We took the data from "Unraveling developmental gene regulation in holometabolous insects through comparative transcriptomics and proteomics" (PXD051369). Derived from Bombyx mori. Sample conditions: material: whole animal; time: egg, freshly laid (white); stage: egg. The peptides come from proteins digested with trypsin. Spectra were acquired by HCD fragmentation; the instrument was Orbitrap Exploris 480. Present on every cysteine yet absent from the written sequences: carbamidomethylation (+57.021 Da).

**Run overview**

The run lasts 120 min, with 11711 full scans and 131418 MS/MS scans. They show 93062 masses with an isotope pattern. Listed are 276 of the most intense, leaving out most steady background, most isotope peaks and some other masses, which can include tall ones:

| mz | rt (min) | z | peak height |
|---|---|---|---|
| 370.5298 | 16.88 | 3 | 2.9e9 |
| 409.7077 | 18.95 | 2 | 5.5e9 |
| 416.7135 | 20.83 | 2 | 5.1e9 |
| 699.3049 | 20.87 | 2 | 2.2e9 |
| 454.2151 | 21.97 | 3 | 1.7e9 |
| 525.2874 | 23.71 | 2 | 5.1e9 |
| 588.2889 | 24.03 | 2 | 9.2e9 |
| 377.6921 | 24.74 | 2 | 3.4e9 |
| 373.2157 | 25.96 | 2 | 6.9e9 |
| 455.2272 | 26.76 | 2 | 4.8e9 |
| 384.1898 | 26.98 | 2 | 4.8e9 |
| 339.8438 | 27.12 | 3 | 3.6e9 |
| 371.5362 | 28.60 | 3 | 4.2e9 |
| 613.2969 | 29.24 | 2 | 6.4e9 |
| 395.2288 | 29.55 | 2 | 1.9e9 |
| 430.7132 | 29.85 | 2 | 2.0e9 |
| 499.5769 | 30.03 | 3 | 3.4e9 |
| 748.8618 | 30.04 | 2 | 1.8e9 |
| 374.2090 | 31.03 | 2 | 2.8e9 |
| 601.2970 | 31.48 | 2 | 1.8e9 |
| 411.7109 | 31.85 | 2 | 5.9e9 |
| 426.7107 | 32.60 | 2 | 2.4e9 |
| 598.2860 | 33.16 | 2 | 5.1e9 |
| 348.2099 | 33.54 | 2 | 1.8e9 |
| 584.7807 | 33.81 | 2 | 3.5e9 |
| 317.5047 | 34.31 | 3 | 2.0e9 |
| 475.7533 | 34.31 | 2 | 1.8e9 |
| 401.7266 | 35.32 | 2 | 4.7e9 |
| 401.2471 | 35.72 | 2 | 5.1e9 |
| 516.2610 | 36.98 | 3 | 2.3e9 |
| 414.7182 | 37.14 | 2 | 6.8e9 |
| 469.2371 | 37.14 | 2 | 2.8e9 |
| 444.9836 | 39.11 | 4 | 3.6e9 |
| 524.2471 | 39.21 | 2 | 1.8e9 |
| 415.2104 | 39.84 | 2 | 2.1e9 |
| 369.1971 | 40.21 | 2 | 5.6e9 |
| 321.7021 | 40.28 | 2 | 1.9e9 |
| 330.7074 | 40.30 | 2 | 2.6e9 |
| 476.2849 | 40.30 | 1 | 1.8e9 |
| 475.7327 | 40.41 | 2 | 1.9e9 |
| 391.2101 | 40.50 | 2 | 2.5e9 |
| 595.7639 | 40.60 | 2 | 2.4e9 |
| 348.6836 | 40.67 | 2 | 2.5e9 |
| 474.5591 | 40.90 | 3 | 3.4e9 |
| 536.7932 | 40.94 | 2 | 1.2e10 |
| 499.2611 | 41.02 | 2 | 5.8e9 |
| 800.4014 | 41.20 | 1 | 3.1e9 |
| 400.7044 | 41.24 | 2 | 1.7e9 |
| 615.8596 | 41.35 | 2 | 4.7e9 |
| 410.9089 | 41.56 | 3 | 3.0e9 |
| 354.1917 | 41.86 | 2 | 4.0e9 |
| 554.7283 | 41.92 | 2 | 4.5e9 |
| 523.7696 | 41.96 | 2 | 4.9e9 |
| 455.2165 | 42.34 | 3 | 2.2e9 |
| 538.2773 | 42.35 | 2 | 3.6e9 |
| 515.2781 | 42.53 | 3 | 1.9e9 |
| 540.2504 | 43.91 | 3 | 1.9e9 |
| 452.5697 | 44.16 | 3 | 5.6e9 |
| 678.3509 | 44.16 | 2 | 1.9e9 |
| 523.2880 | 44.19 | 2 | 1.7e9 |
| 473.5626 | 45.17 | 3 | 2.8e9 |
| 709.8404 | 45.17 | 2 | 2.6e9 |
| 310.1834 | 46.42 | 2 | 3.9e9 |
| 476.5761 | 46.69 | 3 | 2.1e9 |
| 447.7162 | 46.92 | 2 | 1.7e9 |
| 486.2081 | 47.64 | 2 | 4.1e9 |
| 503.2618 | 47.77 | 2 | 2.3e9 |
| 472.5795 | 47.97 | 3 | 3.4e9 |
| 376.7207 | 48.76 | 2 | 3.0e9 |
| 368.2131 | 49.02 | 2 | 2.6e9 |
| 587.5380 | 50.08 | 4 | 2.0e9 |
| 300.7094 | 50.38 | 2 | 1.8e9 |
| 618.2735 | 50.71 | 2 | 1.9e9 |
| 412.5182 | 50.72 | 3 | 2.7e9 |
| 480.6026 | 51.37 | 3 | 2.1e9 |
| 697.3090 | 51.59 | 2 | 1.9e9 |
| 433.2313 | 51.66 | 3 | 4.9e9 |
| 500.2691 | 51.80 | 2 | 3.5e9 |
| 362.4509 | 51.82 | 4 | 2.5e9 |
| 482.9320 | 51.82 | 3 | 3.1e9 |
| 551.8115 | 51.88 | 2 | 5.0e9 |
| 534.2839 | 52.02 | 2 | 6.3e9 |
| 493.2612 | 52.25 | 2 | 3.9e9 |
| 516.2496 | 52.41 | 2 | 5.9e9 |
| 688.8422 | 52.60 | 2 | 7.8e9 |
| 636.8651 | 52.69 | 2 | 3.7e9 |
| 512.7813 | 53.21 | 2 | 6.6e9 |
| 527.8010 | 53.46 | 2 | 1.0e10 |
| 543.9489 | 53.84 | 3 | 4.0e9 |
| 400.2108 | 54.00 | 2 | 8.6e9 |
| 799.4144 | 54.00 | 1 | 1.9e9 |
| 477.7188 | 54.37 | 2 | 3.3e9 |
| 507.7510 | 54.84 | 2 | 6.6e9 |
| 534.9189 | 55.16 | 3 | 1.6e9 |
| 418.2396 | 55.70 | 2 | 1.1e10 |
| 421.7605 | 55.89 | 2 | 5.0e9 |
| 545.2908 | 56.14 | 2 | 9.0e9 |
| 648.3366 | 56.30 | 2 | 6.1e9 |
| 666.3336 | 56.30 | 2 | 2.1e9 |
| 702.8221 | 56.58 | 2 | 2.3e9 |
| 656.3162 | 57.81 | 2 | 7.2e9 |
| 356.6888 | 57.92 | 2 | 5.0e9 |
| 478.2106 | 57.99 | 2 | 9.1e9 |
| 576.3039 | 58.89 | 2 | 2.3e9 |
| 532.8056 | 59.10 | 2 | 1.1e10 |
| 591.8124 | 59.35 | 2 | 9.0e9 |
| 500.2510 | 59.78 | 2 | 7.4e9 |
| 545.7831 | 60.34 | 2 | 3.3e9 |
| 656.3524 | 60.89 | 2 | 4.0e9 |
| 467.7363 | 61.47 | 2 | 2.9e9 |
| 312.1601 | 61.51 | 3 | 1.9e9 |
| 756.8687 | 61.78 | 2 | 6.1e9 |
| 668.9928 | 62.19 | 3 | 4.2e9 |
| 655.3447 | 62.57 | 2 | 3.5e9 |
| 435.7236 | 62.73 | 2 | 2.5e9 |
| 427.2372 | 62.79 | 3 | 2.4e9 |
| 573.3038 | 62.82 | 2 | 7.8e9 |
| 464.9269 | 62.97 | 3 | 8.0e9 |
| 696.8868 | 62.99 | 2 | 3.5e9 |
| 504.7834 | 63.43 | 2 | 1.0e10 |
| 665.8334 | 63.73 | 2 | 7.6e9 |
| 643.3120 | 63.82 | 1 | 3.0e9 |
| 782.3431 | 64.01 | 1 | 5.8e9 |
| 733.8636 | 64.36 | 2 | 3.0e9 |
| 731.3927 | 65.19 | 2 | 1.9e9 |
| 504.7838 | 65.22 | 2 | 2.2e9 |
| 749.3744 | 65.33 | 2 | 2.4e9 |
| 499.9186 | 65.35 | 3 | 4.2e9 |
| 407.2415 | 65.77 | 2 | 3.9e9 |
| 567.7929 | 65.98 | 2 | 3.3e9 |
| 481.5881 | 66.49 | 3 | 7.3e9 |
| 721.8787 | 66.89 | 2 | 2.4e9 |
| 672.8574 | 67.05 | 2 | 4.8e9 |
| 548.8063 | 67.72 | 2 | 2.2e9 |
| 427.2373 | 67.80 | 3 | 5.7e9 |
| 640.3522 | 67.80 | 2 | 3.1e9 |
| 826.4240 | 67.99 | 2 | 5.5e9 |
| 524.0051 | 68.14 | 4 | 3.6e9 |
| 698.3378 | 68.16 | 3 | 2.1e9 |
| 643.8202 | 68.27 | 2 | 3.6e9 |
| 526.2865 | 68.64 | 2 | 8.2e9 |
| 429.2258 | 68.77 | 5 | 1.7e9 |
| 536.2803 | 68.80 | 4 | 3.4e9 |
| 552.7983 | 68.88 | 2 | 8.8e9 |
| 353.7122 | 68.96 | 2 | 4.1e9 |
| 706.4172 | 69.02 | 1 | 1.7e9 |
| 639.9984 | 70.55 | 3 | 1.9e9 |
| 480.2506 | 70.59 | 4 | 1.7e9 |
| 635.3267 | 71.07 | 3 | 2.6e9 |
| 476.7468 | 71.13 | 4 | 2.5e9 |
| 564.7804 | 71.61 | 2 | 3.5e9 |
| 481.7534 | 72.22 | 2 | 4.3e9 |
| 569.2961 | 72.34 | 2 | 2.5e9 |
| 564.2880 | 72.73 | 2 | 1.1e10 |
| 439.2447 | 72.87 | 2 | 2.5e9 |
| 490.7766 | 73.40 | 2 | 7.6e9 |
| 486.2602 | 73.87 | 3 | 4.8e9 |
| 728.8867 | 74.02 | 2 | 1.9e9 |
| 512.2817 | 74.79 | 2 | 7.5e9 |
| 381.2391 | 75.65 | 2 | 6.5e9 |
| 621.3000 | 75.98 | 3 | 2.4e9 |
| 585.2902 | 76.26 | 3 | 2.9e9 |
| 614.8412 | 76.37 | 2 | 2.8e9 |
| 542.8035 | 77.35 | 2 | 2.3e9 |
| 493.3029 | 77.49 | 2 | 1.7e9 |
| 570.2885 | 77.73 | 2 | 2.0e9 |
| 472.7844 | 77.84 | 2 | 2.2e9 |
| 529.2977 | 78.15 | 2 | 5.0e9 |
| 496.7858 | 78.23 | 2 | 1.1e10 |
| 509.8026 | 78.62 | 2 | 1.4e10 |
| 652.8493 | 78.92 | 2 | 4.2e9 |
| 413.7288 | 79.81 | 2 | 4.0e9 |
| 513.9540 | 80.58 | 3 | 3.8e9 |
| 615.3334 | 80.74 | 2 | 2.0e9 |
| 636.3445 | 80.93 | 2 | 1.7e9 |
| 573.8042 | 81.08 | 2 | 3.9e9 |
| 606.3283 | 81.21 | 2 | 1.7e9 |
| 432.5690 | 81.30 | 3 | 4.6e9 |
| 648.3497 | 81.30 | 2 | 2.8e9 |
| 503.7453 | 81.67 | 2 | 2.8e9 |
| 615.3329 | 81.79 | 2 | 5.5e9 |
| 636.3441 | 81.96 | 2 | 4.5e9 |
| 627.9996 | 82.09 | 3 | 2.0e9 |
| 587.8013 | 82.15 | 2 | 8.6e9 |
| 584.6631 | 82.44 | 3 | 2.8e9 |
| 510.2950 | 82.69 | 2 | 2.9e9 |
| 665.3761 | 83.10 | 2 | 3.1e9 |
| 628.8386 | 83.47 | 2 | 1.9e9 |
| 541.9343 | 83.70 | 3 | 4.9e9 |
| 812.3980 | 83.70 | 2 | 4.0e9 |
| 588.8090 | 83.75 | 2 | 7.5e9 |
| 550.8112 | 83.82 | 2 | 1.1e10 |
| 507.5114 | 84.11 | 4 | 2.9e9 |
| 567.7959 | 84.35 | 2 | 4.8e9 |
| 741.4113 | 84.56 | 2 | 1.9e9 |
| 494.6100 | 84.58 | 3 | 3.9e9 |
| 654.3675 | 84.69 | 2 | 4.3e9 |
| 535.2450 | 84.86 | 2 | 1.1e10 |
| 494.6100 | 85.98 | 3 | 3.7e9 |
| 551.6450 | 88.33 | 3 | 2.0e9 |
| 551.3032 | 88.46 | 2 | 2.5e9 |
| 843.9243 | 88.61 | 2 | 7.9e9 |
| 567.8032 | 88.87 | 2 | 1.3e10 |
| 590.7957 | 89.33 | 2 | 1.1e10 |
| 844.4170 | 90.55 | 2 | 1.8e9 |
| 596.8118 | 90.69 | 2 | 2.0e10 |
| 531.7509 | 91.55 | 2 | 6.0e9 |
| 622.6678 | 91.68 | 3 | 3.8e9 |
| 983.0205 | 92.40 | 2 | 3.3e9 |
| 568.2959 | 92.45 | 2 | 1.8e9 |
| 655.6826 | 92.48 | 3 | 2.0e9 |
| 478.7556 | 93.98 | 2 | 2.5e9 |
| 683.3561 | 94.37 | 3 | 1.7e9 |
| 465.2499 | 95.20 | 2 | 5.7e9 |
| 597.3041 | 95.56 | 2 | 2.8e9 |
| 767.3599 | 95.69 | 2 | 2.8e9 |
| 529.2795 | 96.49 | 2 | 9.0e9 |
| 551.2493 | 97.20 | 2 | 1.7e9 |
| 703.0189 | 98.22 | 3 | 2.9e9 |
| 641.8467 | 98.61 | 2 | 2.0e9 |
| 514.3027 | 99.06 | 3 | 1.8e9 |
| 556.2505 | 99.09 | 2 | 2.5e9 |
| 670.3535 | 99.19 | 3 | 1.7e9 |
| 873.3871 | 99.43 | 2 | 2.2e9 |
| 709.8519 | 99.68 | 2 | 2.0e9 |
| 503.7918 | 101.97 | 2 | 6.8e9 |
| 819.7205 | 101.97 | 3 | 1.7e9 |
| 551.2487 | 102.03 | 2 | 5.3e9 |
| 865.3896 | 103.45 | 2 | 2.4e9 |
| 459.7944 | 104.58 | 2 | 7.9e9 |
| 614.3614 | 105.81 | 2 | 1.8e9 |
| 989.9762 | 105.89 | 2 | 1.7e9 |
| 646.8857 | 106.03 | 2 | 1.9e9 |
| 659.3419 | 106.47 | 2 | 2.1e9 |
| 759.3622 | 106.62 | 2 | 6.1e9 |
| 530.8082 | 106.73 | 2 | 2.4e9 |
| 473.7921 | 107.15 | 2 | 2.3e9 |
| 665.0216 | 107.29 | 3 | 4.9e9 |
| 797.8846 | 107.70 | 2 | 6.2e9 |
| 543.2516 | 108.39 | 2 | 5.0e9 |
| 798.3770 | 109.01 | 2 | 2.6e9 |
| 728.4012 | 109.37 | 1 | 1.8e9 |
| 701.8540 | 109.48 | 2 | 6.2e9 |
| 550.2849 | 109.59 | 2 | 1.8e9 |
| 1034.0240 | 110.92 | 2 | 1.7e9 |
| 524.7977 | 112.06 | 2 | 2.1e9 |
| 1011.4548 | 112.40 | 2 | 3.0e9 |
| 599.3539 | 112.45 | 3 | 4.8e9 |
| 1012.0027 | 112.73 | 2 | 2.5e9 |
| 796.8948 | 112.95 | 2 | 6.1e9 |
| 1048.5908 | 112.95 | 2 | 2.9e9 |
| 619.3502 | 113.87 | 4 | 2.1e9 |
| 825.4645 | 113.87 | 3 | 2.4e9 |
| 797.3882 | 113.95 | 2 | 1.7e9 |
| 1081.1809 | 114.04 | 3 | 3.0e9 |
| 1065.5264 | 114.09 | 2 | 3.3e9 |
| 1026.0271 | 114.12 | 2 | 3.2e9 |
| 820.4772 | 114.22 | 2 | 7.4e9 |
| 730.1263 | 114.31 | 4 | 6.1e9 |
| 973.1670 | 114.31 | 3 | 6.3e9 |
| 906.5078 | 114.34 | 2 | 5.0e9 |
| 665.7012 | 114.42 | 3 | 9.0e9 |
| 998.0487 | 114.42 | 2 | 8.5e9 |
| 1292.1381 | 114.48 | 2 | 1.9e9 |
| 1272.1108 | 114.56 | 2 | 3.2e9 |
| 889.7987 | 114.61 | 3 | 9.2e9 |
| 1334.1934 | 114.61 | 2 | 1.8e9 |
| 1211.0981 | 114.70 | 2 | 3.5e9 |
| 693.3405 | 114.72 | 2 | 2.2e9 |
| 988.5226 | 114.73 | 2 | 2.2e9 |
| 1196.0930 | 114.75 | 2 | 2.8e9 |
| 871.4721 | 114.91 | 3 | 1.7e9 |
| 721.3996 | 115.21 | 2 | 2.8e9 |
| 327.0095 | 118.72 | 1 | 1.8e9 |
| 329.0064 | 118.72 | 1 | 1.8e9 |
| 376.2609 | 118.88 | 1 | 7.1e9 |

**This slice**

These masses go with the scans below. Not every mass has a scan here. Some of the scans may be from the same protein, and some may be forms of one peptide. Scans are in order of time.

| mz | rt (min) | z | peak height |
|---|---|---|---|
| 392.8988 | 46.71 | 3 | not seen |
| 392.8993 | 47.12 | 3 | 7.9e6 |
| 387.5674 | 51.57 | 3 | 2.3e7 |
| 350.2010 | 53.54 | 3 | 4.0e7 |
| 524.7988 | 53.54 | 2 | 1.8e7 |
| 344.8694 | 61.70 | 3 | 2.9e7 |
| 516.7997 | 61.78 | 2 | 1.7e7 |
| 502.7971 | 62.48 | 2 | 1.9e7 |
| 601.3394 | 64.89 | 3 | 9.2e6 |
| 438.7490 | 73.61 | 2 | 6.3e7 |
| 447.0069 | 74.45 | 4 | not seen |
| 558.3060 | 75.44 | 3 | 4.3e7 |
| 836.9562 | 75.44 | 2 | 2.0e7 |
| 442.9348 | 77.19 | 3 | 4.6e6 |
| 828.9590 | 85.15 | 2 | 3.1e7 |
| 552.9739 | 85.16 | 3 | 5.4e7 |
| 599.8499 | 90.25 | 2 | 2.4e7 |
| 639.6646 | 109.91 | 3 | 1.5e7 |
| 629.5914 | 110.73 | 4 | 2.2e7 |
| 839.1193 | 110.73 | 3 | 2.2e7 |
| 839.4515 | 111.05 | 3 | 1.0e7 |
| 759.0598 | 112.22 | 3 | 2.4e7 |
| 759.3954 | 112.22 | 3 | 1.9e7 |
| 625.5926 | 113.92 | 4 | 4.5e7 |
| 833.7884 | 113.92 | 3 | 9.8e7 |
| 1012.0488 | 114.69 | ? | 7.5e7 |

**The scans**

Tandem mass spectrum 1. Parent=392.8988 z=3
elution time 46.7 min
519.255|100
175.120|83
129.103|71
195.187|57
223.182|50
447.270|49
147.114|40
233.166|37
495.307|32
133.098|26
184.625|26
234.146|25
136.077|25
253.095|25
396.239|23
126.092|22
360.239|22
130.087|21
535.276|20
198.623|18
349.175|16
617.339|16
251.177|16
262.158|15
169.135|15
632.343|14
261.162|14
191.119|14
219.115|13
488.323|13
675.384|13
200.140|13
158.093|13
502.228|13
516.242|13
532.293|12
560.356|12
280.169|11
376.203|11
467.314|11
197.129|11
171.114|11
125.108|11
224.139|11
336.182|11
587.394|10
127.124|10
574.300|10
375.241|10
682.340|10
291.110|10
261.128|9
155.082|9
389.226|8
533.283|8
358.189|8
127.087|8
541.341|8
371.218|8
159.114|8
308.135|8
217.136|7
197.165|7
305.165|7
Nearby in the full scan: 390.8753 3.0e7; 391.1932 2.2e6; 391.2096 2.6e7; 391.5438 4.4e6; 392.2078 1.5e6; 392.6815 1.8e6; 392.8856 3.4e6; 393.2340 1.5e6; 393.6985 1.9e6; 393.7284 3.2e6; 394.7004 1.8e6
Peptide: KIM[+15.9949]IDLSGKR (prob. 0.99)
Protein: Uncharacterized protein (101744109, A0A8R1WIC9)
Assignments:
mz,ion
158.093,y1-NH3
175.120,y1
224.139,y4++
360.239,y3
371.218,b3-H2O
389.226,b3
447.270,y4
560.356,y5
617.339,b5
675.384,y6

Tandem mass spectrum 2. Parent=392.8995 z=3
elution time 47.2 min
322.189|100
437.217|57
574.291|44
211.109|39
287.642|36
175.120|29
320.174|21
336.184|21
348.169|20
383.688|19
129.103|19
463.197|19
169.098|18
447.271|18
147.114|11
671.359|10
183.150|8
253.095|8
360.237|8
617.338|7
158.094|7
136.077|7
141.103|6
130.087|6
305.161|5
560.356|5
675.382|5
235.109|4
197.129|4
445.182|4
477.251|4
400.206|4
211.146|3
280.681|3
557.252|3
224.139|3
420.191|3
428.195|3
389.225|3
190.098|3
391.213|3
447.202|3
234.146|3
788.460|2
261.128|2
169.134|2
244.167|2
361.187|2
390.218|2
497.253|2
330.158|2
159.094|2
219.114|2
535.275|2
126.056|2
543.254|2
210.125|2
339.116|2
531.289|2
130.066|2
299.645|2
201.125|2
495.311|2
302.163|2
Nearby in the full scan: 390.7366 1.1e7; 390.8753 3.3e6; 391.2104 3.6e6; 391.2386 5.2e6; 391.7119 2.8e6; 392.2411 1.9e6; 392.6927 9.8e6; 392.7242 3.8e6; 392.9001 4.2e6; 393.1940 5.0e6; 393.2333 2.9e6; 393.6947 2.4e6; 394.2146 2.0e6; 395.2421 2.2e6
The same precursor as scan 1. Shared peaks include scan 1's b3, b5, y1, y3, y4, y4++, y5 and y6.
Peptide: KIM[+15.9949]IDLSGKR (prob. 0.90)
Protein: Uncharacterized protein (101744109, A0A8R1WIC9)
Assignments:
mz,ion
158.094,y1-NH3
175.120,y1
224.139,y4++
280.681,y5++
360.237,y3
389.225,b3
447.271,y4
560.356,y5
617.338,b5
675.382,y6
788.460,y7

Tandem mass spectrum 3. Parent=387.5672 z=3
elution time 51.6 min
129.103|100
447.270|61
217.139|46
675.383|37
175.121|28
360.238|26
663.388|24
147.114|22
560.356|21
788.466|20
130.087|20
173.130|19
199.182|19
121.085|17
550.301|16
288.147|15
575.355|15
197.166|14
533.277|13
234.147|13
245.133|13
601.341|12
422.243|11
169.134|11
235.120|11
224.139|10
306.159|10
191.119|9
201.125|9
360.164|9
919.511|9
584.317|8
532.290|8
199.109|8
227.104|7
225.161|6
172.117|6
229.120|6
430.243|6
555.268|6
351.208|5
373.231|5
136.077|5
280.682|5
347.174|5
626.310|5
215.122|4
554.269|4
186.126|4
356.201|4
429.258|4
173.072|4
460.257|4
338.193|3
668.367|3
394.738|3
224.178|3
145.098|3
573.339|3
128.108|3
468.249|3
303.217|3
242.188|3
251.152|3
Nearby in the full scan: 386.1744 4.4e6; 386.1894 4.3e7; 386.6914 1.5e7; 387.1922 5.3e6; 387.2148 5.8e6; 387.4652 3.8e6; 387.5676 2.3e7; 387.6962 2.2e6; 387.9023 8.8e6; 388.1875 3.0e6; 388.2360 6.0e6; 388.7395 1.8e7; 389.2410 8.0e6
Relative to scan 1, this peptide measures about 15.99 Da lighter. Recurring here: that scan's y1, y3, y4, y4++, y5 and y6. Moved by the same mass: that scan's b3 to 373.231, b5 to 601.341.
Peptide: KIMIDLSGKR (prob. 0.99)
Protein: Uncharacterized protein (101744109, A0A8R1WIC9)
Assignments:
mz,ion
175.121,y1
224.139,y4++
224.178,b2-H2O
225.161,b2-NH3
242.188,b2
280.682,y5++
303.217,y2
338.193,y6++
356.201,b3-NH3
360.164,MID internal
360.238,y3
373.231,b3
394.738,y7++
429.258,y4-H2O
430.243,y4-NH3
447.270,y4
460.257,y8++
560.356,y5
584.317,b5-NH3
601.341,b5
675.383,y6
788.466,y7
919.511,y8

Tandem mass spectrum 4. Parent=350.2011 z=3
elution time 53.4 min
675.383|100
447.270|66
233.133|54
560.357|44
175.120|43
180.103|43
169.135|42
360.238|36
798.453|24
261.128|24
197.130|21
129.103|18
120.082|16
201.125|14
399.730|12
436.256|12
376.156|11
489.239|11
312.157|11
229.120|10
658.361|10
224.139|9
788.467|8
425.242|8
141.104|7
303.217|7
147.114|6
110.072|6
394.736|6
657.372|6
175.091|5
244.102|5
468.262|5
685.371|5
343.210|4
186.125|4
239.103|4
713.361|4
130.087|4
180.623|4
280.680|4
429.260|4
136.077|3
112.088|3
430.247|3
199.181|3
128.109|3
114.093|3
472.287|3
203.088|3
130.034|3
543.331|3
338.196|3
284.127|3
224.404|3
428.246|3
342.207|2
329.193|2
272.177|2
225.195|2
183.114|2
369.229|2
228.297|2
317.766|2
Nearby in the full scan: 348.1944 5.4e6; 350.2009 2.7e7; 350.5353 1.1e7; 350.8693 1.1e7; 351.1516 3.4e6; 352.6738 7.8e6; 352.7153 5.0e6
Relative to scan 1, this peptide measures about 128.09 Da lighter. Recurring here: that scan's y1, y3, y4, y4++, y5 and y6. Moved by the same mass: that scan's b3 to 261.128 (b2 here), b5 to 489.239 (b4 here).
Peptide: IM[+15.9949]IDLSGKR (prob. 0.99)
Protein: Uncharacterized protein (101744109, A0A8R1WIC9)
Assignments:
mz,ion
112.088,imm. R-NH3
175.120,y1
180.623,y3++
183.114,LS-H2O internal
186.125,GK internal
197.130,b2-CH4SO
201.125,LS internal
224.139,y4++
229.120,ID internal
233.133,a2
261.128,b2
280.680,y5++
303.217,y2
329.193,y6-H2O++
338.196,y6++
342.207,IDL internal
343.210,y3-NH3
360.238,y3
376.156,M[+15.9949]ID internal
394.736,y7++
425.242,b4-CH4SO
429.260,y4-H2O
430.247,y4-NH3
436.256,y8-CH4SO++
447.270,y4
468.262,y8++
489.239,b4
543.331,y5-NH3
560.357,y5
657.372,y6-H2O
658.361,y6-NH3
675.383,y6
788.467,y7

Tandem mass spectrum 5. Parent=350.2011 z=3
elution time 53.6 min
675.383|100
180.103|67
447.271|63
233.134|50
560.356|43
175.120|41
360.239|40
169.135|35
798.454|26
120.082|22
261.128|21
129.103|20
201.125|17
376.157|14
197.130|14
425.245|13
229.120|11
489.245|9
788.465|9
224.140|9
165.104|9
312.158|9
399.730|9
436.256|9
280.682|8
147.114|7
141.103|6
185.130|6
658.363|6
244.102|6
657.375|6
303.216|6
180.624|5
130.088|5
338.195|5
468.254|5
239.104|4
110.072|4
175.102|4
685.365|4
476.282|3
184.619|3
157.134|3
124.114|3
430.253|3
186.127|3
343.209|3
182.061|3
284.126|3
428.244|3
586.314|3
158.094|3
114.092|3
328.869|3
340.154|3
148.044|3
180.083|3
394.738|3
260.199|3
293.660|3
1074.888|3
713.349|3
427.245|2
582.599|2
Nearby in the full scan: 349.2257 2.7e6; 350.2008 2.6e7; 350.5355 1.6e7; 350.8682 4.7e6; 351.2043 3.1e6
The same precursor as scan 4 and at about the same time. The peaks in common include that scan's y4++, y5, y5++, y6, y6++, y7, y7++ and y8++.
Peptide: IM[+15.9949]IDLSGKR (prob. 0.99)
Protein: Uncharacterized protein (101744109, A0A8R1WIC9)
Assignments:
mz,ion
158.094,y1-NH3
175.120,y1
180.624,y3++
186.127,GK internal
197.130,b2-CH4SO
201.125,LS internal
224.140,y4++
229.120,ID internal
233.134,a2
261.128,b2
280.682,y5++
303.216,y2
328.869,precursor-CH4SO+++
338.195,y6++
343.209,y3-NH3
360.239,y3
376.157,M[+15.9949]ID internal
394.738,y7++
425.245,b4-CH4SO
436.256,y8-CH4SO++
447.271,y4
468.254,y8++
489.245,b4
560.356,y5
657.375,y6-H2O
658.363,y6-NH3
675.383,y6
788.465,y7

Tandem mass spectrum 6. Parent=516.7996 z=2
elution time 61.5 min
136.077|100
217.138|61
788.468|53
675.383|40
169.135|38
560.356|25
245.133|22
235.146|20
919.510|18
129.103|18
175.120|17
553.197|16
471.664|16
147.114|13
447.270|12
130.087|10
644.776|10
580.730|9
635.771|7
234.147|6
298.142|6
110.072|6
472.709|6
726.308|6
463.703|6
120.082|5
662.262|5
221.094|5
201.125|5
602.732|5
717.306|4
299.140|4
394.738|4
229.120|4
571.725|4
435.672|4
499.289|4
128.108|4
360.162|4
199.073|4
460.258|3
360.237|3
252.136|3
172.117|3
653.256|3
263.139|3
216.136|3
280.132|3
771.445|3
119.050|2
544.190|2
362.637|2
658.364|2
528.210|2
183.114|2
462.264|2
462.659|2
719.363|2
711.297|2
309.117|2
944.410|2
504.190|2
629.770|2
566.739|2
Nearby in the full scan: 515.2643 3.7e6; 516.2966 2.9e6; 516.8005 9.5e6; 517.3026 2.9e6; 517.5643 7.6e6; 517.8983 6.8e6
Relative to scan 4, the neutral mass is about 16.00 Da lighter. Recurring here: that scan's y1, y3, y4, y5, y6, y7 and y7++. Shifted by that mass, divided by the ion's charge: that scan's b2 to 245.133, y8++ to 460.258.
Peptide: IMIDLSGKR (prob. 0.99)
Protein: Uncharacterized protein (101744109, A0A8R1WIC9)
Assignments:
mz,ion
175.120,y1
217.138,a2
245.133,b2
360.162,MID internal
360.237,y3
394.738,y7++
447.270,y4
460.258,y8++
560.356,y5
675.383,y6
771.445,y7-NH3
788.468,y7
919.510,y8

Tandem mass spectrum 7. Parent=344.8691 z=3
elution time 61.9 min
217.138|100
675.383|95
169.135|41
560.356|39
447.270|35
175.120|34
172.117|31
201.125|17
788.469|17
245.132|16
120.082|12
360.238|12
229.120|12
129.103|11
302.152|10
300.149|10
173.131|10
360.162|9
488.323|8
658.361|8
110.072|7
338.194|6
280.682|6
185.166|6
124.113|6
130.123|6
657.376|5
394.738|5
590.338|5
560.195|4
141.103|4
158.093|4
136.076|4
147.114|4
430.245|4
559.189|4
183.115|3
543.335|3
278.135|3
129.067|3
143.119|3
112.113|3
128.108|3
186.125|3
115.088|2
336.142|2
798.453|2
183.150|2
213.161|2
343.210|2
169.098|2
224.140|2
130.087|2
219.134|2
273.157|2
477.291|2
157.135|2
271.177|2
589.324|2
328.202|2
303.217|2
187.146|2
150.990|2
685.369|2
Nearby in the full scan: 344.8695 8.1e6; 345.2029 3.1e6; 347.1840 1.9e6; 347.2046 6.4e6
Same neutral mass as scan 6, in a different charge state and at about the same time. Shared peaks include scan 6's b2, y1, y3, y4, y5, y6, y7 and y7++.
Peptide: IMIDLSGKR (prob. 0.99)
Protein: Uncharacterized protein (101744109, A0A8R1WIC9)
Assignments:
mz,ion
158.093,y1-NH3
173.131,LS-CO internal
175.120,y1
183.115,LS-H2O internal
186.125,GK internal
201.125,LS internal
217.138,a2
224.140,y4++
229.120,ID internal
245.132,b2
273.157,SGK internal
280.682,y5++
303.217,y2
338.194,y6++
343.210,y3-NH3
360.162,MID internal
360.238,y3
394.738,y7++
430.245,y4-NH3
447.270,y4
560.356,y5
657.376,y6-H2O
658.361,y6-NH3
675.383,y6
788.469,y7

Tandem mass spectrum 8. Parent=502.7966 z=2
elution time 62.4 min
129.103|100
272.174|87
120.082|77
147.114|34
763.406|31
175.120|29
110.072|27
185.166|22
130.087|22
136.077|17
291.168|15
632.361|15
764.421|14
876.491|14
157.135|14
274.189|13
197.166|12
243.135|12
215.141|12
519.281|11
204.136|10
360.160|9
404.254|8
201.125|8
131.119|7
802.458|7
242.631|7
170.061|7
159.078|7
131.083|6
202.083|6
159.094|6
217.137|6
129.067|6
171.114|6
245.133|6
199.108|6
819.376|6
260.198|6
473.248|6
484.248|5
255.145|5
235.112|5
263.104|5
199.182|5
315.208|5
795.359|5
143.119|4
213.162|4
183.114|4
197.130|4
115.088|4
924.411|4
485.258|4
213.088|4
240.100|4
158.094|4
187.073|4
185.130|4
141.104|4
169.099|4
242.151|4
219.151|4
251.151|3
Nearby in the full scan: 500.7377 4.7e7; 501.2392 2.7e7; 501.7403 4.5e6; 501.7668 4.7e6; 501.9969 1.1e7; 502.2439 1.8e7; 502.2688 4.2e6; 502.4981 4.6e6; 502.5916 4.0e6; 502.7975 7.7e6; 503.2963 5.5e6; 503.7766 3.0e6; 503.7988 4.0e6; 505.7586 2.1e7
Relative to scan 3, the neutral mass is about 156.10 Da lighter. Moved by the same mass: scan 3's y2 to 147.114 (y1 here), y3 to 204.136 (y2 here), y4 to 291.168 (y3 here), y5 to 404.254 (y4 here), y6 to 519.281 (y5 here).
Peptide: KIMIDLSGK (prob. 0.99)
Protein: Uncharacterized protein (101744109, A0A8R1WIC9)
Assignments:
mz,ion
129.103,y1-H2O
130.087,y1-NH3
147.114,y1
204.136,y2
291.168,y3
404.254,y4
519.281,y5
632.361,y6
763.406,y7
876.491,y8

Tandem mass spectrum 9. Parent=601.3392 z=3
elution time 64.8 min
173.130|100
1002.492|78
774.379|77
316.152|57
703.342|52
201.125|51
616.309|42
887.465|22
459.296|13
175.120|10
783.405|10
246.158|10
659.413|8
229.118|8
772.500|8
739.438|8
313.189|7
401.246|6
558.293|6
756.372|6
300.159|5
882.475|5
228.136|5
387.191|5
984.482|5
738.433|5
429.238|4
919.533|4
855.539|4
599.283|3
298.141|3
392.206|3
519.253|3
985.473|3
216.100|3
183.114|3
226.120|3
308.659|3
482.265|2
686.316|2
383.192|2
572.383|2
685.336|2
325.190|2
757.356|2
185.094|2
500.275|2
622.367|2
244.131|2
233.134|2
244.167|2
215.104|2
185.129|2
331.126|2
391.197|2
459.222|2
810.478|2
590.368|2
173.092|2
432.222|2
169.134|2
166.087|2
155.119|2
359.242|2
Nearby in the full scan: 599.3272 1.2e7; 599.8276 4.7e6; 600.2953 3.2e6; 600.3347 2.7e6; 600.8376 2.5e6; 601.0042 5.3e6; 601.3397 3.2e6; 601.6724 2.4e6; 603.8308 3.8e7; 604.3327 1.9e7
Peptide: TNDKVPGAVM[+15.9949]LSLPSKK at M+1 (prob. 0.90)
Protein: Uncharacterized protein (101744109, A0A8R1WIC9)
Assignments:
mz,ion
216.100,b2
331.126,b3
392.206,b8++
459.222,b4
459.296,y4
558.293,b5
572.383,y5
622.367,y12++
659.413,y6
772.500,y7
783.405,b8
855.539,y8-CH4SO
882.475,b9
919.533,y8

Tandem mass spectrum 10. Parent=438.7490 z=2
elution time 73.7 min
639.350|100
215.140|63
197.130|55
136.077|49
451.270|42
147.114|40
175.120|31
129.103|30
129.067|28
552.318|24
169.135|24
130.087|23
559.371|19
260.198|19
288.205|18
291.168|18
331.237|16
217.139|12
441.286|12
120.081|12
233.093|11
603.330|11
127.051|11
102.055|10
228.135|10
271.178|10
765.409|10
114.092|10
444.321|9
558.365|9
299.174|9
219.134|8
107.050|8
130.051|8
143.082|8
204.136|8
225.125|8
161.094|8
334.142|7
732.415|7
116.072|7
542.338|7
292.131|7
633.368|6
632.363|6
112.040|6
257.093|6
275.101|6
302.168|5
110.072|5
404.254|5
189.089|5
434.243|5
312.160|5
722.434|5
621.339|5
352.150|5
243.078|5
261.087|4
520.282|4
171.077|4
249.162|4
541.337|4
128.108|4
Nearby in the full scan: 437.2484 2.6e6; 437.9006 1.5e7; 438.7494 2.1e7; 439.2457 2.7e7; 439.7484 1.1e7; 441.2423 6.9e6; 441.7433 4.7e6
Relative to scan 8, the neutral mass is about 128.10 Da lighter. Shared peaks include that scan's y1, y2, y3, y4 and y6.
Peptide: IMIDLSGK (prob. 0.90)
Protein: Uncharacterized protein (101744109, A0A8R1WIC9)
Assignments:
mz,ion
129.103,y1-H2O
130.087,y1-NH3
147.114,y1
204.136,y2
217.139,a2
291.168,y3
404.254,y4
632.363,y6

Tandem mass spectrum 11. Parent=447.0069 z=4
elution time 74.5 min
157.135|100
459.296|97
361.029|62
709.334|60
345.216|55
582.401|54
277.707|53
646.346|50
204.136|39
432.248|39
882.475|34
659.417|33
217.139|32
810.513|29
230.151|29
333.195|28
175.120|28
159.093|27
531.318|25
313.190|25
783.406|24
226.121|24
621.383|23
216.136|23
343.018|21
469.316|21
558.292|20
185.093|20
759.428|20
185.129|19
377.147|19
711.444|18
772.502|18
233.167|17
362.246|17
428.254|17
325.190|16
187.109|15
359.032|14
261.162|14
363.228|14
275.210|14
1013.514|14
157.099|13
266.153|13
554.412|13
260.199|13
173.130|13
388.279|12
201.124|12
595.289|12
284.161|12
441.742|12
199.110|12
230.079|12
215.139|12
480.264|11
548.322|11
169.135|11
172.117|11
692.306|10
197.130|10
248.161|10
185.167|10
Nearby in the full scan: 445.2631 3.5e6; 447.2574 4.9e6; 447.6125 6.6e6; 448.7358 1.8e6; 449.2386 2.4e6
Peptide: TNDKVPGAVMLSLPSKK (prob. 0.99)
Protein: Uncharacterized protein (101744109, A0A8R1WIC9)
Assignments:
mz,ion
226.121,PGA internal
230.151,y4++
275.210,y2
313.190,PSK internal
325.190,VPGA internal
345.216,y3-NH3
362.246,y3
441.742,b9++
459.296,y4
558.292,b5
659.417,y6
772.502,y7
783.406,b8
882.475,b9
1013.514,b10

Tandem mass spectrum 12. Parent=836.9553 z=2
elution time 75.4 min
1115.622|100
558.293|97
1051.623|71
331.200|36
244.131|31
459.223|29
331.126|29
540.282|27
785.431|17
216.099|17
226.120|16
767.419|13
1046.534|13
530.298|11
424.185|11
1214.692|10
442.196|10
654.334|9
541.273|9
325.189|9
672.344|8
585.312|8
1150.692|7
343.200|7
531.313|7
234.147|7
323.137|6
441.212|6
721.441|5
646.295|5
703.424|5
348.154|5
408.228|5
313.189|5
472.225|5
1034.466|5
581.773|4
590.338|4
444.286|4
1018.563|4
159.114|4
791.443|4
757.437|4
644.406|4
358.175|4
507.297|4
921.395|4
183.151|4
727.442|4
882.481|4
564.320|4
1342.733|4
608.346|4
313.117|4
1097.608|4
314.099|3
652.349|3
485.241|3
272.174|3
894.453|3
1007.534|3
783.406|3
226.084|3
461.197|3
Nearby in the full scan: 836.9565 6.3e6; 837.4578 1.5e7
Against scan 11, the neutral mass is about 112.10 Da lighter. Shared peaks include scan 11's b5, b8 and b9.
Peptide: TNDKVPGAVM[+15.9949]LSLPSK (prob. 0.99)
Protein: Uncharacterized protein (101744109, A0A8R1WIC9)
Assignments:
mz,ion
216.099,b2
226.120,PGA internal
234.147,y2
244.131,DK internal
313.117,b3-H2O
313.189,y3-H2O
314.099,b3-NH3
325.189,VPGA internal
331.126,b3
331.200,y3
343.200,DKV internal
358.175,NDK internal
441.212,b4-H2O
442.196,b4-NH3
444.286,y4
459.223,b4
472.225,PGAVM[+15.9949] internal
530.298,a5
531.313,y5
540.282,b5-H2O
541.273,b5-NH3
558.293,b5
585.312,PGAVM[+15.9949]L internal
644.406,y6
727.442,y7-CH4SO
783.406,b8
791.443,y7
882.481,b9
1018.563,y10
1051.623,y11-CH4SO
1097.608,y11-H2O
1115.622,y11
1150.692,y12-CH4SO
1214.692,y12

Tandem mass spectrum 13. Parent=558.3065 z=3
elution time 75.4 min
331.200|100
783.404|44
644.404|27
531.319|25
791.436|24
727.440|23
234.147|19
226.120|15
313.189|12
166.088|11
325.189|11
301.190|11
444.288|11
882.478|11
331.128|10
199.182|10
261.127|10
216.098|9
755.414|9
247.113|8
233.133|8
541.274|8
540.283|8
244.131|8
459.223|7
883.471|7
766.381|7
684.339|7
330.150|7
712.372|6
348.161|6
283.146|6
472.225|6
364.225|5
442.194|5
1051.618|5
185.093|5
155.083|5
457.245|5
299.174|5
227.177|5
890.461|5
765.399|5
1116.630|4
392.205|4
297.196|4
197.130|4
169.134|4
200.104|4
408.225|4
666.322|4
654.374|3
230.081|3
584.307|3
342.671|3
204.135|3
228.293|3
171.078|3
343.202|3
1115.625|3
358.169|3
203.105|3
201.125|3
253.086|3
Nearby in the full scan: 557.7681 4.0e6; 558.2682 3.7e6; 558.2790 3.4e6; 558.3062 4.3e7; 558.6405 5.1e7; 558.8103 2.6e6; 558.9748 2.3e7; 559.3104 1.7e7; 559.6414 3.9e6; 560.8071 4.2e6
Same neutral mass as scan 12, in a different charge state and at about the same time. The peaks in common include scan 12's b9, y2, y3, y4, y5, y6, y7 and y11.
Peptide: TNDKVPGAVM[+15.9949]LSLPSK (prob. 0.99)
Protein: Uncharacterized protein (101744109, A0A8R1WIC9)
Assignments:
mz,ion
155.083,PG internal
169.134,VP-CO internal
185.093,PS internal
197.130,VP internal
201.125,LS internal
216.098,b2
226.120,PGA internal
230.081,ND internal
233.133,M[+15.9949]L-CO internal
234.147,y2
244.131,DK internal
247.113,VM[+15.9949] internal
261.127,M[+15.9949]L internal
313.189,y3-H2O
325.189,VPGA internal
330.150,M[+15.9949]LS-H2O internal
331.128,b3
331.200,y3
343.202,DKV internal
348.161,M[+15.9949]LS internal
392.205,b8++
442.194,b4-NH3
444.288,y4
457.245,NDKV internal
459.223,b4
472.225,PGAVM[+15.9949] internal
531.319,y5
540.283,b5-H2O
541.274,b5-NH3
644.404,y6
712.372,b7
727.440,y7-CH4SO
755.414,a8
765.399,b8-H2O
766.381,b8-NH3
783.404,b8
791.436,y7
882.478,b9
1051.618,y11-CH4SO
1115.625,y11

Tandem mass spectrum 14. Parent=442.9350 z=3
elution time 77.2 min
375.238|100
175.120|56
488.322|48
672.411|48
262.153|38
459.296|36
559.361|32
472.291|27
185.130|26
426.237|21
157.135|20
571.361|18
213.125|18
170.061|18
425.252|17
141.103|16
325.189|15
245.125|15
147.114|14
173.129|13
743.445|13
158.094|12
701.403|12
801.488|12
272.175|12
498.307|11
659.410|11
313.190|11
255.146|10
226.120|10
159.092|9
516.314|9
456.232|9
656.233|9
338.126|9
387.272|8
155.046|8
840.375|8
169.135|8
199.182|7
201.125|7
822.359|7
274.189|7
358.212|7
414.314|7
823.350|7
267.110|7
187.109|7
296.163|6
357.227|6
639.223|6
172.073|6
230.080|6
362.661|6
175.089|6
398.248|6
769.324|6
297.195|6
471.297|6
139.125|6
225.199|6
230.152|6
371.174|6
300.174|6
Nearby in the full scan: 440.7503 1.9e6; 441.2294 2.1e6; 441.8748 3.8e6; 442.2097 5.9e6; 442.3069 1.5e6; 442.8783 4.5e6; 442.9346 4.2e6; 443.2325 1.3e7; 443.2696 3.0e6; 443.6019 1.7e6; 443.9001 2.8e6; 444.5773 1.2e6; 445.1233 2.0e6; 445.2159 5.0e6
Relative to scan 11, this peptide measures about 458.22 Da lighter. The peaks in common include scan 11's y4, y4++ and y6. Shifted by that mass: that scan's b8 to 325.189 (b4 here).
Peptide: VPGAVMLSLPSKK (prob. 0.90)
Protein: Uncharacterized protein (101744109, A0A8R1WIC9)
Assignments:
mz,ion
147.114,y1
169.135,a2
230.152,y4++
297.195,a4
325.189,b4
459.296,y4
659.410,y6

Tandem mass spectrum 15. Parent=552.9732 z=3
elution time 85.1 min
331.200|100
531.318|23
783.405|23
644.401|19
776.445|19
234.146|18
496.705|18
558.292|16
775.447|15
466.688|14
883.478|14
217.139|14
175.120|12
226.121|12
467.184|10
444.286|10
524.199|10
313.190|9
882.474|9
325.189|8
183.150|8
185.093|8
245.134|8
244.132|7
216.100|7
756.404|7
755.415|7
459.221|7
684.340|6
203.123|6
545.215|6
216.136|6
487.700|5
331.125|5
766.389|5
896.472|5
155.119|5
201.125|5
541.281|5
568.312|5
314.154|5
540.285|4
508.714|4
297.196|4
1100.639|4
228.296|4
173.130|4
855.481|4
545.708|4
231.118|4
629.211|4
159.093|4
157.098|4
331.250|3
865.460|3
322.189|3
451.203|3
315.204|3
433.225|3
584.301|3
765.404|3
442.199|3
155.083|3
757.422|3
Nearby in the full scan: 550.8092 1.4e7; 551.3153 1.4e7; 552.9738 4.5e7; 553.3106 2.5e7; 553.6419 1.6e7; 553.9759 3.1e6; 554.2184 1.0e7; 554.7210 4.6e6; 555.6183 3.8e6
Against scan 12, the neutral mass is about 16.00 Da lighter. Recurring here: scan 12's b5, b8, b9, y2, y3, y4, y5 and y6. Moved by the same mass: scan 12's y7 to 775.447.
Peptide: TNDKVPGAVMLSLPSK (prob. 0.99)
Protein: Uncharacterized protein (101744109, A0A8R1WIC9)
Assignments:
mz,ion
155.083,PG internal
157.098,y3-H2O++
173.130,LS-CO internal
185.093,PS internal
201.125,LS internal
203.123,VM-CO internal
216.100,b2
216.136,y2-H2O
217.139,ML-CO internal
226.121,PGA internal
231.118,VM internal
234.146,y2
244.132,DK internal
245.134,ML internal
313.190,y3-H2O
325.189,VPGA internal
331.125,b3
331.200,y3
433.225,b9-NH3++
442.199,b4-NH3
444.286,y4
459.221,b4
531.318,y5
540.285,b5-H2O
558.292,b5
644.401,y6
755.415,a8
775.447,y7
783.405,b8
882.474,b9

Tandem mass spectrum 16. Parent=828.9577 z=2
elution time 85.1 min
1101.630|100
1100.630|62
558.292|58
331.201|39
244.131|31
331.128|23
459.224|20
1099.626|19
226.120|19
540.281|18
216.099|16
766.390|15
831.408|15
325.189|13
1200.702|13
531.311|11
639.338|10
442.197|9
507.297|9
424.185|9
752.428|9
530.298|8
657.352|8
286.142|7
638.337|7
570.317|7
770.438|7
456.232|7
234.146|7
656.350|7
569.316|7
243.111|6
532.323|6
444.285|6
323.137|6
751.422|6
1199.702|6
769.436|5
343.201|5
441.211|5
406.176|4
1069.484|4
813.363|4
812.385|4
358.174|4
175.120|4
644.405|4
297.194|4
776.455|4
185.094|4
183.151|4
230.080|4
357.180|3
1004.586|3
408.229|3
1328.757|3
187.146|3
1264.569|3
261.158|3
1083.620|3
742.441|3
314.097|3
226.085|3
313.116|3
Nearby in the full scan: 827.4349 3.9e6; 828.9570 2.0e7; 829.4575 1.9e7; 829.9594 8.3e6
Same neutral mass as scan 15, at another charge and at about the same time. The peaks in common include scan 15's b2, b3, b4, b5, y2, y3, y4 and y6.
Peptide: TNDKVPGAVMLSLPSK (prob. 0.99)
Protein: Uncharacterized protein (101744109, A0A8R1WIC9)
Assignments:
mz,ion
216.099,b2
226.120,PGA internal
234.146,y2
313.116,b3-H2O
314.097,b3-NH3
325.189,VPGA internal
331.128,b3
331.201,y3
343.201,DKV internal
358.174,NDK internal
441.211,b4-H2O
442.197,b4-NH3
444.285,y4
456.232,PGAVM internal
459.224,b4
530.298,a5
540.281,b5-H2O
558.292,b5
569.316,PGAVML internal
644.405,y6
769.436,y15-H2O++
1099.626,y11

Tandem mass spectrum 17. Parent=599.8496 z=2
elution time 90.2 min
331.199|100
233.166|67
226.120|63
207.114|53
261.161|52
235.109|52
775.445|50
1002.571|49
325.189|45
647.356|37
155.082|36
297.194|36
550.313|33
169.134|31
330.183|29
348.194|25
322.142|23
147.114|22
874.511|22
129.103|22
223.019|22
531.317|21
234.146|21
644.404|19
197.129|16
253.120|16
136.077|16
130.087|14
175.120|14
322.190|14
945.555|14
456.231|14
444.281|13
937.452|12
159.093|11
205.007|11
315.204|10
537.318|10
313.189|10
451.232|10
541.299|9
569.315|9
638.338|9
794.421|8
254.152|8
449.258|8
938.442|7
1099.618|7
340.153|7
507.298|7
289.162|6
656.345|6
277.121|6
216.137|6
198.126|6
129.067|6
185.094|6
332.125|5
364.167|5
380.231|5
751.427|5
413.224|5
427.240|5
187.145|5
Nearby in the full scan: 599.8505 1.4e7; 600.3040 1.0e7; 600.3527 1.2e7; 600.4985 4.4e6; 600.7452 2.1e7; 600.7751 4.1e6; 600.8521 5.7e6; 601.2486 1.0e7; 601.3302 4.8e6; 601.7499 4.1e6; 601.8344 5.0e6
Against scan 14, this peptide measures about 128.10 Da lighter. Recurring here: scan 14's b4 and y1. Moved by the same mass: scan 14's y4 to 331.199 (y3 here), y6 to 531.317 (y5 here).
Peptide: VPGAVMLSLPSK (prob. 0.99)
Protein: Uncharacterized protein (101744109, A0A8R1WIC9)
Assignments:
mz,ion
129.103,y1-H2O
130.087,y1-NH3
147.114,y1
169.134,a2
197.129,b2
216.137,y2-H2O
226.120,PGA internal
234.146,y2
254.152,b3
297.194,a4
313.189,y3-H2O
325.189,b4
331.199,y3
444.281,y4
456.231,PGAVM internal
531.317,y5
550.313,y11++
569.315,PGAVML internal
644.404,y6
775.445,y7
874.511,y8
945.555,y9
1002.571,y10
1099.618,y11

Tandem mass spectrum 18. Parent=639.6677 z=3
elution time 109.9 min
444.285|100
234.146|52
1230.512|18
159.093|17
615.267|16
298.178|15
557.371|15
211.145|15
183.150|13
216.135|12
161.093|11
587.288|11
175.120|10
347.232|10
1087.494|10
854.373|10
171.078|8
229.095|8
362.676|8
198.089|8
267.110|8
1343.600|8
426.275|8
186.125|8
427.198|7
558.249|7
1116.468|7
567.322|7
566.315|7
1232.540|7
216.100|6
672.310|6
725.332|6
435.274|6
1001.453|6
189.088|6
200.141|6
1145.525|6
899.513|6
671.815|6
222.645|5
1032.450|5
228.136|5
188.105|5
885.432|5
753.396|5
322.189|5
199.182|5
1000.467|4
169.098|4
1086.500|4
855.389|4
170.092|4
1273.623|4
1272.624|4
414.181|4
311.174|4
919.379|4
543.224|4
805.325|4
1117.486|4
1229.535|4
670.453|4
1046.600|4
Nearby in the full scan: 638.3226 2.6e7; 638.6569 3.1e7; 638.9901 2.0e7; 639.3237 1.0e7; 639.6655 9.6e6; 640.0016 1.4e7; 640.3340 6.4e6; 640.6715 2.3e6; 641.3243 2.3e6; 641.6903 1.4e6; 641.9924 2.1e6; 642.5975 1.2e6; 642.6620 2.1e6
Peptide: QSIFEHEFDNLIPLSK (prob. 0.99)
Protein: Uncharacterized protein (101744109, A0A8R1WIC9)
Assignments:
mz,ion
183.150,IP-CO internal
188.105,a2
198.089,b2-H2O
200.141,NL-CO internal
211.145,IP internal
216.100,b2
216.135,y2-H2O
222.645,y4++
228.136,NL internal
234.146,y2
267.110,EH internal
298.178,PLS internal
311.174,b3-H2O
347.232,y3
362.676,b6-H2O++
414.181,FEH internal
426.275,y4-H2O
427.198,b7-H2O++
444.285,y4
543.224,FEHE internal
557.371,y5
558.249,b9-H2O++
587.288,b5-H2O
615.267,b10-H2O++
670.453,y6
671.815,b11-H2O++
672.310,b11-NH3++
725.332,b6-NH3
854.373,b7-NH3
1000.467,b8-H2O
1001.453,b8-NH3
1046.600,y9
1116.468,b9-NH3
1229.535,b10-H2O
1230.512,b10-NH3
1343.600,b11-NH3

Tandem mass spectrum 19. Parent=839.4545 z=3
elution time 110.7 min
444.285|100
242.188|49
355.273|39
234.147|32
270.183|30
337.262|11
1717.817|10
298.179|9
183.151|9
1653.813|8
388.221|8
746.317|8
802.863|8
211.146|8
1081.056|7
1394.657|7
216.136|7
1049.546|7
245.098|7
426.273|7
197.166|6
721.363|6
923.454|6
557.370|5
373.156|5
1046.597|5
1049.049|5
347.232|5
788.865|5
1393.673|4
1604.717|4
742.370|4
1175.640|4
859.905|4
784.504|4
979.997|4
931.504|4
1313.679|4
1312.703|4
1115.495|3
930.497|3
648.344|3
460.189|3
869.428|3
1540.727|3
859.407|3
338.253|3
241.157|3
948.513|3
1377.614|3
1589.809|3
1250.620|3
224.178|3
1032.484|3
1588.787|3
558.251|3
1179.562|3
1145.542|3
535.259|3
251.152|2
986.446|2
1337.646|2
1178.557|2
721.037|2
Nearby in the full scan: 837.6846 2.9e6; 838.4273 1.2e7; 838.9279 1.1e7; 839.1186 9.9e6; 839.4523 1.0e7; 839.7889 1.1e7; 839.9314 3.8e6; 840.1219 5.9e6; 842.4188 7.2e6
Peptide: LKIPM[+15.9949]QSIFEHEFDNLIPLSK at M+1 (prob. 0.90) or LKIP[+15.9949]MQSIFEHEFDNLIPLSK at M+1 (prob. 0.05)
The fragments leave the site open.
Protein: Uncharacterized protein (101744109, A0A8R1WIC9)
Assignments (best match):
mz,ion
183.151,IP-CO internal
211.146,IP internal
216.136,y2-H2O
224.178,b2-H2O
234.147,y2
242.188,b2
245.098,PM[+15.9949] internal
270.183,y5-H2O++
298.179,PLS internal
337.262,b3-H2O
347.232,y3
355.273,b3
373.156,PM[+15.9949]Q internal
426.273,y4-H2O
444.285,y4
460.189,PM[+15.9949]QS internal
557.370,y5
648.344,y11-NH3++
721.037,y18+++
784.504,y7
923.454,b15++
979.997,b16++
1046.597,y9
1175.640,y10
1312.703,y11

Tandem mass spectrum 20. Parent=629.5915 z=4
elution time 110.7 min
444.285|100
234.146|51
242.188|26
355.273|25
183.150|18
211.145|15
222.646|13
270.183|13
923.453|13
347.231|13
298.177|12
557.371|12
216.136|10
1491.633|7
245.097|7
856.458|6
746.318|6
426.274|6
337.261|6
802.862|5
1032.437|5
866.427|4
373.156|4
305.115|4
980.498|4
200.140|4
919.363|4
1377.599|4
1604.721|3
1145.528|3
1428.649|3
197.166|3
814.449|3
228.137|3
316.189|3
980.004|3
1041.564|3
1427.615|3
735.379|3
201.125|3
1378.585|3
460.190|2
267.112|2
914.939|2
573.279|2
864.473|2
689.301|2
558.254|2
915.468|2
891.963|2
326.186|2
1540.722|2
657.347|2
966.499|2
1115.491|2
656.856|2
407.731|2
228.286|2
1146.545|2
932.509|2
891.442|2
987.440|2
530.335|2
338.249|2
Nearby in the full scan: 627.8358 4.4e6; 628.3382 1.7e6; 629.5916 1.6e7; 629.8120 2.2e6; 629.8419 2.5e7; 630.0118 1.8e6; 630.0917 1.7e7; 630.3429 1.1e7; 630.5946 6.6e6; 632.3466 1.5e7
Compared with scan 18, this peptide measures about 598.36 Da heavier. The peaks in common include that scan's y2, y3, y4, y4++ and y5. Moved by the same mass: scan 18's b2 to 814.449 (b7 here).
Peptide: LKIPM[+15.9949]QSIFEHEFDNLIPLSK (prob. 0.99)
Protein: Uncharacterized protein (101744109, A0A8R1WIC9)
Assignments:
mz,ion
183.150,IP-CO internal
200.140,NL-CO internal
201.125,SI internal
211.145,IP internal
216.136,y2-H2O
222.646,y4++
228.137,NL internal
234.146,y2
242.188,b2
245.097,PM[+15.9949] internal
267.112,EH internal
270.183,y5-H2O++
298.177,PLS internal
337.261,b3-H2O
338.249,b3-NH3
347.231,y3
355.273,b3
373.156,PM[+15.9949]Q internal
407.731,b7++
426.274,y4-H2O
444.285,y4
460.190,PM[+15.9949]QS internal
557.371,y5
656.856,y11++
735.379,b12++
814.449,b7
866.427,b14++
914.939,b15-NH3++
923.453,b15++
980.004,b16++
980.498,b16++ isotope

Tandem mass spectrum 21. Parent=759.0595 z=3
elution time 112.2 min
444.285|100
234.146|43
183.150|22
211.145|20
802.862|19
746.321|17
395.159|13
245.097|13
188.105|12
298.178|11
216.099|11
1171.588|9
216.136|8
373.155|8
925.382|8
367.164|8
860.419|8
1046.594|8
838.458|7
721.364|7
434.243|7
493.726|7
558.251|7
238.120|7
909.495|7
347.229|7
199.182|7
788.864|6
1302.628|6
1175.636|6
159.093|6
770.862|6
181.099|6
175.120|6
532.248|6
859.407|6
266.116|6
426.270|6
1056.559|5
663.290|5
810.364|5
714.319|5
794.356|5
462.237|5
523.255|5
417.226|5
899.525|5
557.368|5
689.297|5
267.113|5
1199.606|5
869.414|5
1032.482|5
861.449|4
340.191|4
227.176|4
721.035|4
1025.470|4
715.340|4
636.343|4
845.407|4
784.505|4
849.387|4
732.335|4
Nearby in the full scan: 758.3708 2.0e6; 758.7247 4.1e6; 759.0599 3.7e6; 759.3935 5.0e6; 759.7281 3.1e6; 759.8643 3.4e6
Peptide: IPM[+15.9949]QSIFEHEFDNLIPLSK at M+1 (prob. 0.90) or IPMQSIFEH[+15.9949]EFDNLIPLSK at M+1 (prob. 0.10)
The fragments leave the site open.
Protein: Uncharacterized protein (101744109, A0A8R1WIC9)
Assignments (best match):
mz,ion
183.150,a2
188.105,QS-CO internal
199.182,LI-CO internal
211.145,b2
216.099,QS internal
216.136,y2-H2O
227.176,LI internal
234.146,y2
245.097,PM[+15.9949] internal
267.113,EH internal
298.178,PLS internal
347.229,y3
373.155,PM[+15.9949]Q internal
426.270,y4-H2O
444.285,y4
557.368,y5
721.035,y18+++
721.364,y18+++ isotope
784.505,y7
802.862,b13++
859.407,b14++
899.525,y8
1046.594,y9
1175.636,y10

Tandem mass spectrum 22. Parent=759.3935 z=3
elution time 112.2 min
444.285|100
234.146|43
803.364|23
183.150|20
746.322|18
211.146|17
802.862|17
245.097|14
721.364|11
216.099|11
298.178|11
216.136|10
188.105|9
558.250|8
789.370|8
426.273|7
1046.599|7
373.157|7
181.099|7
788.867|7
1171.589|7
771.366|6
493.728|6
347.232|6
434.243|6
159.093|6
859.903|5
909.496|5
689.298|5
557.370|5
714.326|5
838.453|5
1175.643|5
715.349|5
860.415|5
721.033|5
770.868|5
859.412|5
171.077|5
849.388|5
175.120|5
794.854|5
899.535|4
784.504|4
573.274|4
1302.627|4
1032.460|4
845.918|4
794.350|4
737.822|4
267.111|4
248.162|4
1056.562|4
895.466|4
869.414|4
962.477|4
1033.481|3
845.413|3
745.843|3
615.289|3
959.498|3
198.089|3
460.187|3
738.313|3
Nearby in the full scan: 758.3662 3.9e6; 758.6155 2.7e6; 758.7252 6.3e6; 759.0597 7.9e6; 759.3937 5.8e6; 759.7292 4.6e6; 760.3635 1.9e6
Peptide: IPM[+15.9949]QSIFEHEFDNLIPLSK at M+2 (prob. 0.98)
Protein: Uncharacterized protein (101744109, A0A8R1WIC9)
Assignments:
mz,ion
183.150,a2
188.105,QS-CO internal
198.089,QS-H2O internal
211.146,b2
216.099,QS internal
216.136,y2-H2O
234.146,y2
245.097,PM[+15.9949] internal
267.111,EH internal
298.178,PLS internal
347.232,y3
373.157,PM[+15.9949]Q internal
426.273,y4-H2O
444.285,y4
460.187,PM[+15.9949]QS internal
557.370,y5
573.274,b5
721.033,y18+++
721.364,y12++
745.843,b12++
784.504,y7
794.350,b13-NH3++
794.854,b13-NH3++ isotope
802.862,b13++
803.364,b13++ isotope
859.412,b14++
899.535,y8
962.477,b8
1046.599,y9
1175.643,y10

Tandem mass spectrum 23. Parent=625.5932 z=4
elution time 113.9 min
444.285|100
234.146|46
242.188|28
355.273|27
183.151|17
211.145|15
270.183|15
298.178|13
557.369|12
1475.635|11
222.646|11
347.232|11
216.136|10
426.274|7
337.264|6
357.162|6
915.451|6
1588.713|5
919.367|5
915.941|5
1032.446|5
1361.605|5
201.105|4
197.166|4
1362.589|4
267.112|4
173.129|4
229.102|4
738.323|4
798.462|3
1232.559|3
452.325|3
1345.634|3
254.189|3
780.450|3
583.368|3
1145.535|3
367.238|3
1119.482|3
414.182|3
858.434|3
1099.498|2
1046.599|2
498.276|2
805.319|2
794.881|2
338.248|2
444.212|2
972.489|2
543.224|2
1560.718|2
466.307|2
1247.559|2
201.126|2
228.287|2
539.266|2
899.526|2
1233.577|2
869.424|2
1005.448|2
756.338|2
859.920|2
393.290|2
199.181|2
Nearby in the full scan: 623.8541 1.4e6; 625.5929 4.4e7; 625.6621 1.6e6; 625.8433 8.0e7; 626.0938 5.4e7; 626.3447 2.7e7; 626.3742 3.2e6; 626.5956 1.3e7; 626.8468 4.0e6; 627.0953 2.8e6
Relative to scan 20, this peptide measures about 15.99 Da lighter. The peaks in common include that scan's b2, b3, y2, y3, y4, y4++ and y5. Shifted by that mass, divided by the ion's charge: scan 20's b7 to 798.462, b14++ to 858.434, b15++ to 915.451.
Peptide: LKIPMQSIFEHEFDNLIPLSK (prob. 0.99)
Protein: Uncharacterized protein (101744109, A0A8R1WIC9)
Assignments:
mz,ion
173.129,SI-CO internal
183.151,IP-CO internal
201.105,PM-CO internal
201.126,SI internal
211.145,IP internal
216.136,y2-H2O
222.646,y4++
229.102,PM internal
234.146,y2
242.188,b2
267.112,EH internal
270.183,y5-H2O++
298.178,PLS internal
337.264,b3-H2O
338.248,b3-NH3
347.232,y3
355.273,b3
357.162,PMQ internal
414.182,FEH internal
426.274,y4-H2O
444.285,y4
452.325,b4
543.224,FEHE internal
557.369,y5
583.368,b5
780.450,b7-H2O
798.462,b7
858.434,b14++
899.526,y8
915.451,b15++
1046.599,y9

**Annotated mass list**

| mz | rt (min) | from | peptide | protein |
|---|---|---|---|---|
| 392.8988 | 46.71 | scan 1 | KIM[+15.9949]IDLSGKR | Uncharacterized protein (A0A8R1WIC9) |
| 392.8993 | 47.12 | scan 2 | KIM[+15.9949]IDLSGKR | Uncharacterized protein (A0A8R1WIC9) |
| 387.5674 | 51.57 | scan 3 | KIMIDLSGKR | Uncharacterized protein (A0A8R1WIC9) |
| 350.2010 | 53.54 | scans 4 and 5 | IM[+15.9949]IDLSGKR | Uncharacterized protein (A0A8R1WIC9) |
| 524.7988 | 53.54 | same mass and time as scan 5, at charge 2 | IM[+15.9949]IDLSGKR | Uncharacterized protein (A0A8R1WIC9) |
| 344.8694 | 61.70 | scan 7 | IMIDLSGKR | Uncharacterized protein (A0A8R1WIC9) |
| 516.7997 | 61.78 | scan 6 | IMIDLSGKR | Uncharacterized protein (A0A8R1WIC9) |
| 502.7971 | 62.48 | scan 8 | KIMIDLSGK | Uncharacterized protein (A0A8R1WIC9) |
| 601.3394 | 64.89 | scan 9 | TNDKVPGAVM[+15.9949]LSLPSKK at M+1 | Uncharacterized protein (A0A8R1WIC9) |
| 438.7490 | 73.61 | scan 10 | IMIDLSGK | Uncharacterized protein (A0A8R1WIC9) |
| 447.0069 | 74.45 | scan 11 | TNDKVPGAVMLSLPSKK | Uncharacterized protein (A0A8R1WIC9) |
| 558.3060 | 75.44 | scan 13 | TNDKVPGAVM[+15.9949]LSLPSK | Uncharacterized protein (A0A8R1WIC9) |
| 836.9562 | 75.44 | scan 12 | TNDKVPGAVM[+15.9949]LSLPSK | Uncharacterized protein (A0A8R1WIC9) |
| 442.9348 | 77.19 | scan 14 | VPGAVMLSLPSKK | Uncharacterized protein (A0A8R1WIC9) |
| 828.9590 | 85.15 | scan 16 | TNDKVPGAVMLSLPSK | Uncharacterized protein (A0A8R1WIC9) |
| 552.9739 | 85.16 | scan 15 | TNDKVPGAVMLSLPSK | Uncharacterized protein (A0A8R1WIC9) |
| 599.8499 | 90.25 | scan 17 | VPGAVMLSLPSK | Uncharacterized protein (A0A8R1WIC9) |
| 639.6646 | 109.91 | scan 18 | QSIFEHEFDNLIPLSK | Uncharacterized protein (A0A8R1WIC9) |
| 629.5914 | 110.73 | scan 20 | LKIPM[+15.9949]QSIFEHEFDNLIPLSK | Uncharacterized protein (A0A8R1WIC9) |
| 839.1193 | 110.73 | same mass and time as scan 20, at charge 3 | LKIPM[+15.9949]QSIFEHEFDNLIPLSK | Uncharacterized protein (A0A8R1WIC9) |
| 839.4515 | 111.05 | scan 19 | LKIPM[+15.9949]QSIFEHEFDNLIPLSK at M+1 (site uncertain) | Uncharacterized protein (A0A8R1WIC9) |
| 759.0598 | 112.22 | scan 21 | IPM[+15.9949]QSIFEHEFDNLIPLSK at M+1 (site uncertain) | Uncharacterized protein (A0A8R1WIC9) |
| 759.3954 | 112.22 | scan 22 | IPM[+15.9949]QSIFEHEFDNLIPLSK at M+2 | Uncharacterized protein (A0A8R1WIC9) |
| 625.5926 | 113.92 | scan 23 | LKIPMQSIFEHEFDNLIPLSK | Uncharacterized protein (A0A8R1WIC9) |
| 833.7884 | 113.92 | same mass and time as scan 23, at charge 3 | LKIPMQSIFEHEFDNLIPLSK | Uncharacterized protein (A0A8R1WIC9) |
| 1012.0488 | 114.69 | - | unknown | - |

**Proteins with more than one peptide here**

- Scans 1, 2, 3, 4, 5, 6, 7, 8, 9, 10, 11, 12, 13, 14, 15, 16, 17, 18, 19, 20, 21, 22 and 23: 11 peptides of Uncharacterized protein (101744109, A0A8R1WIC9). These scans cover residues 35-82 of its 544 residues.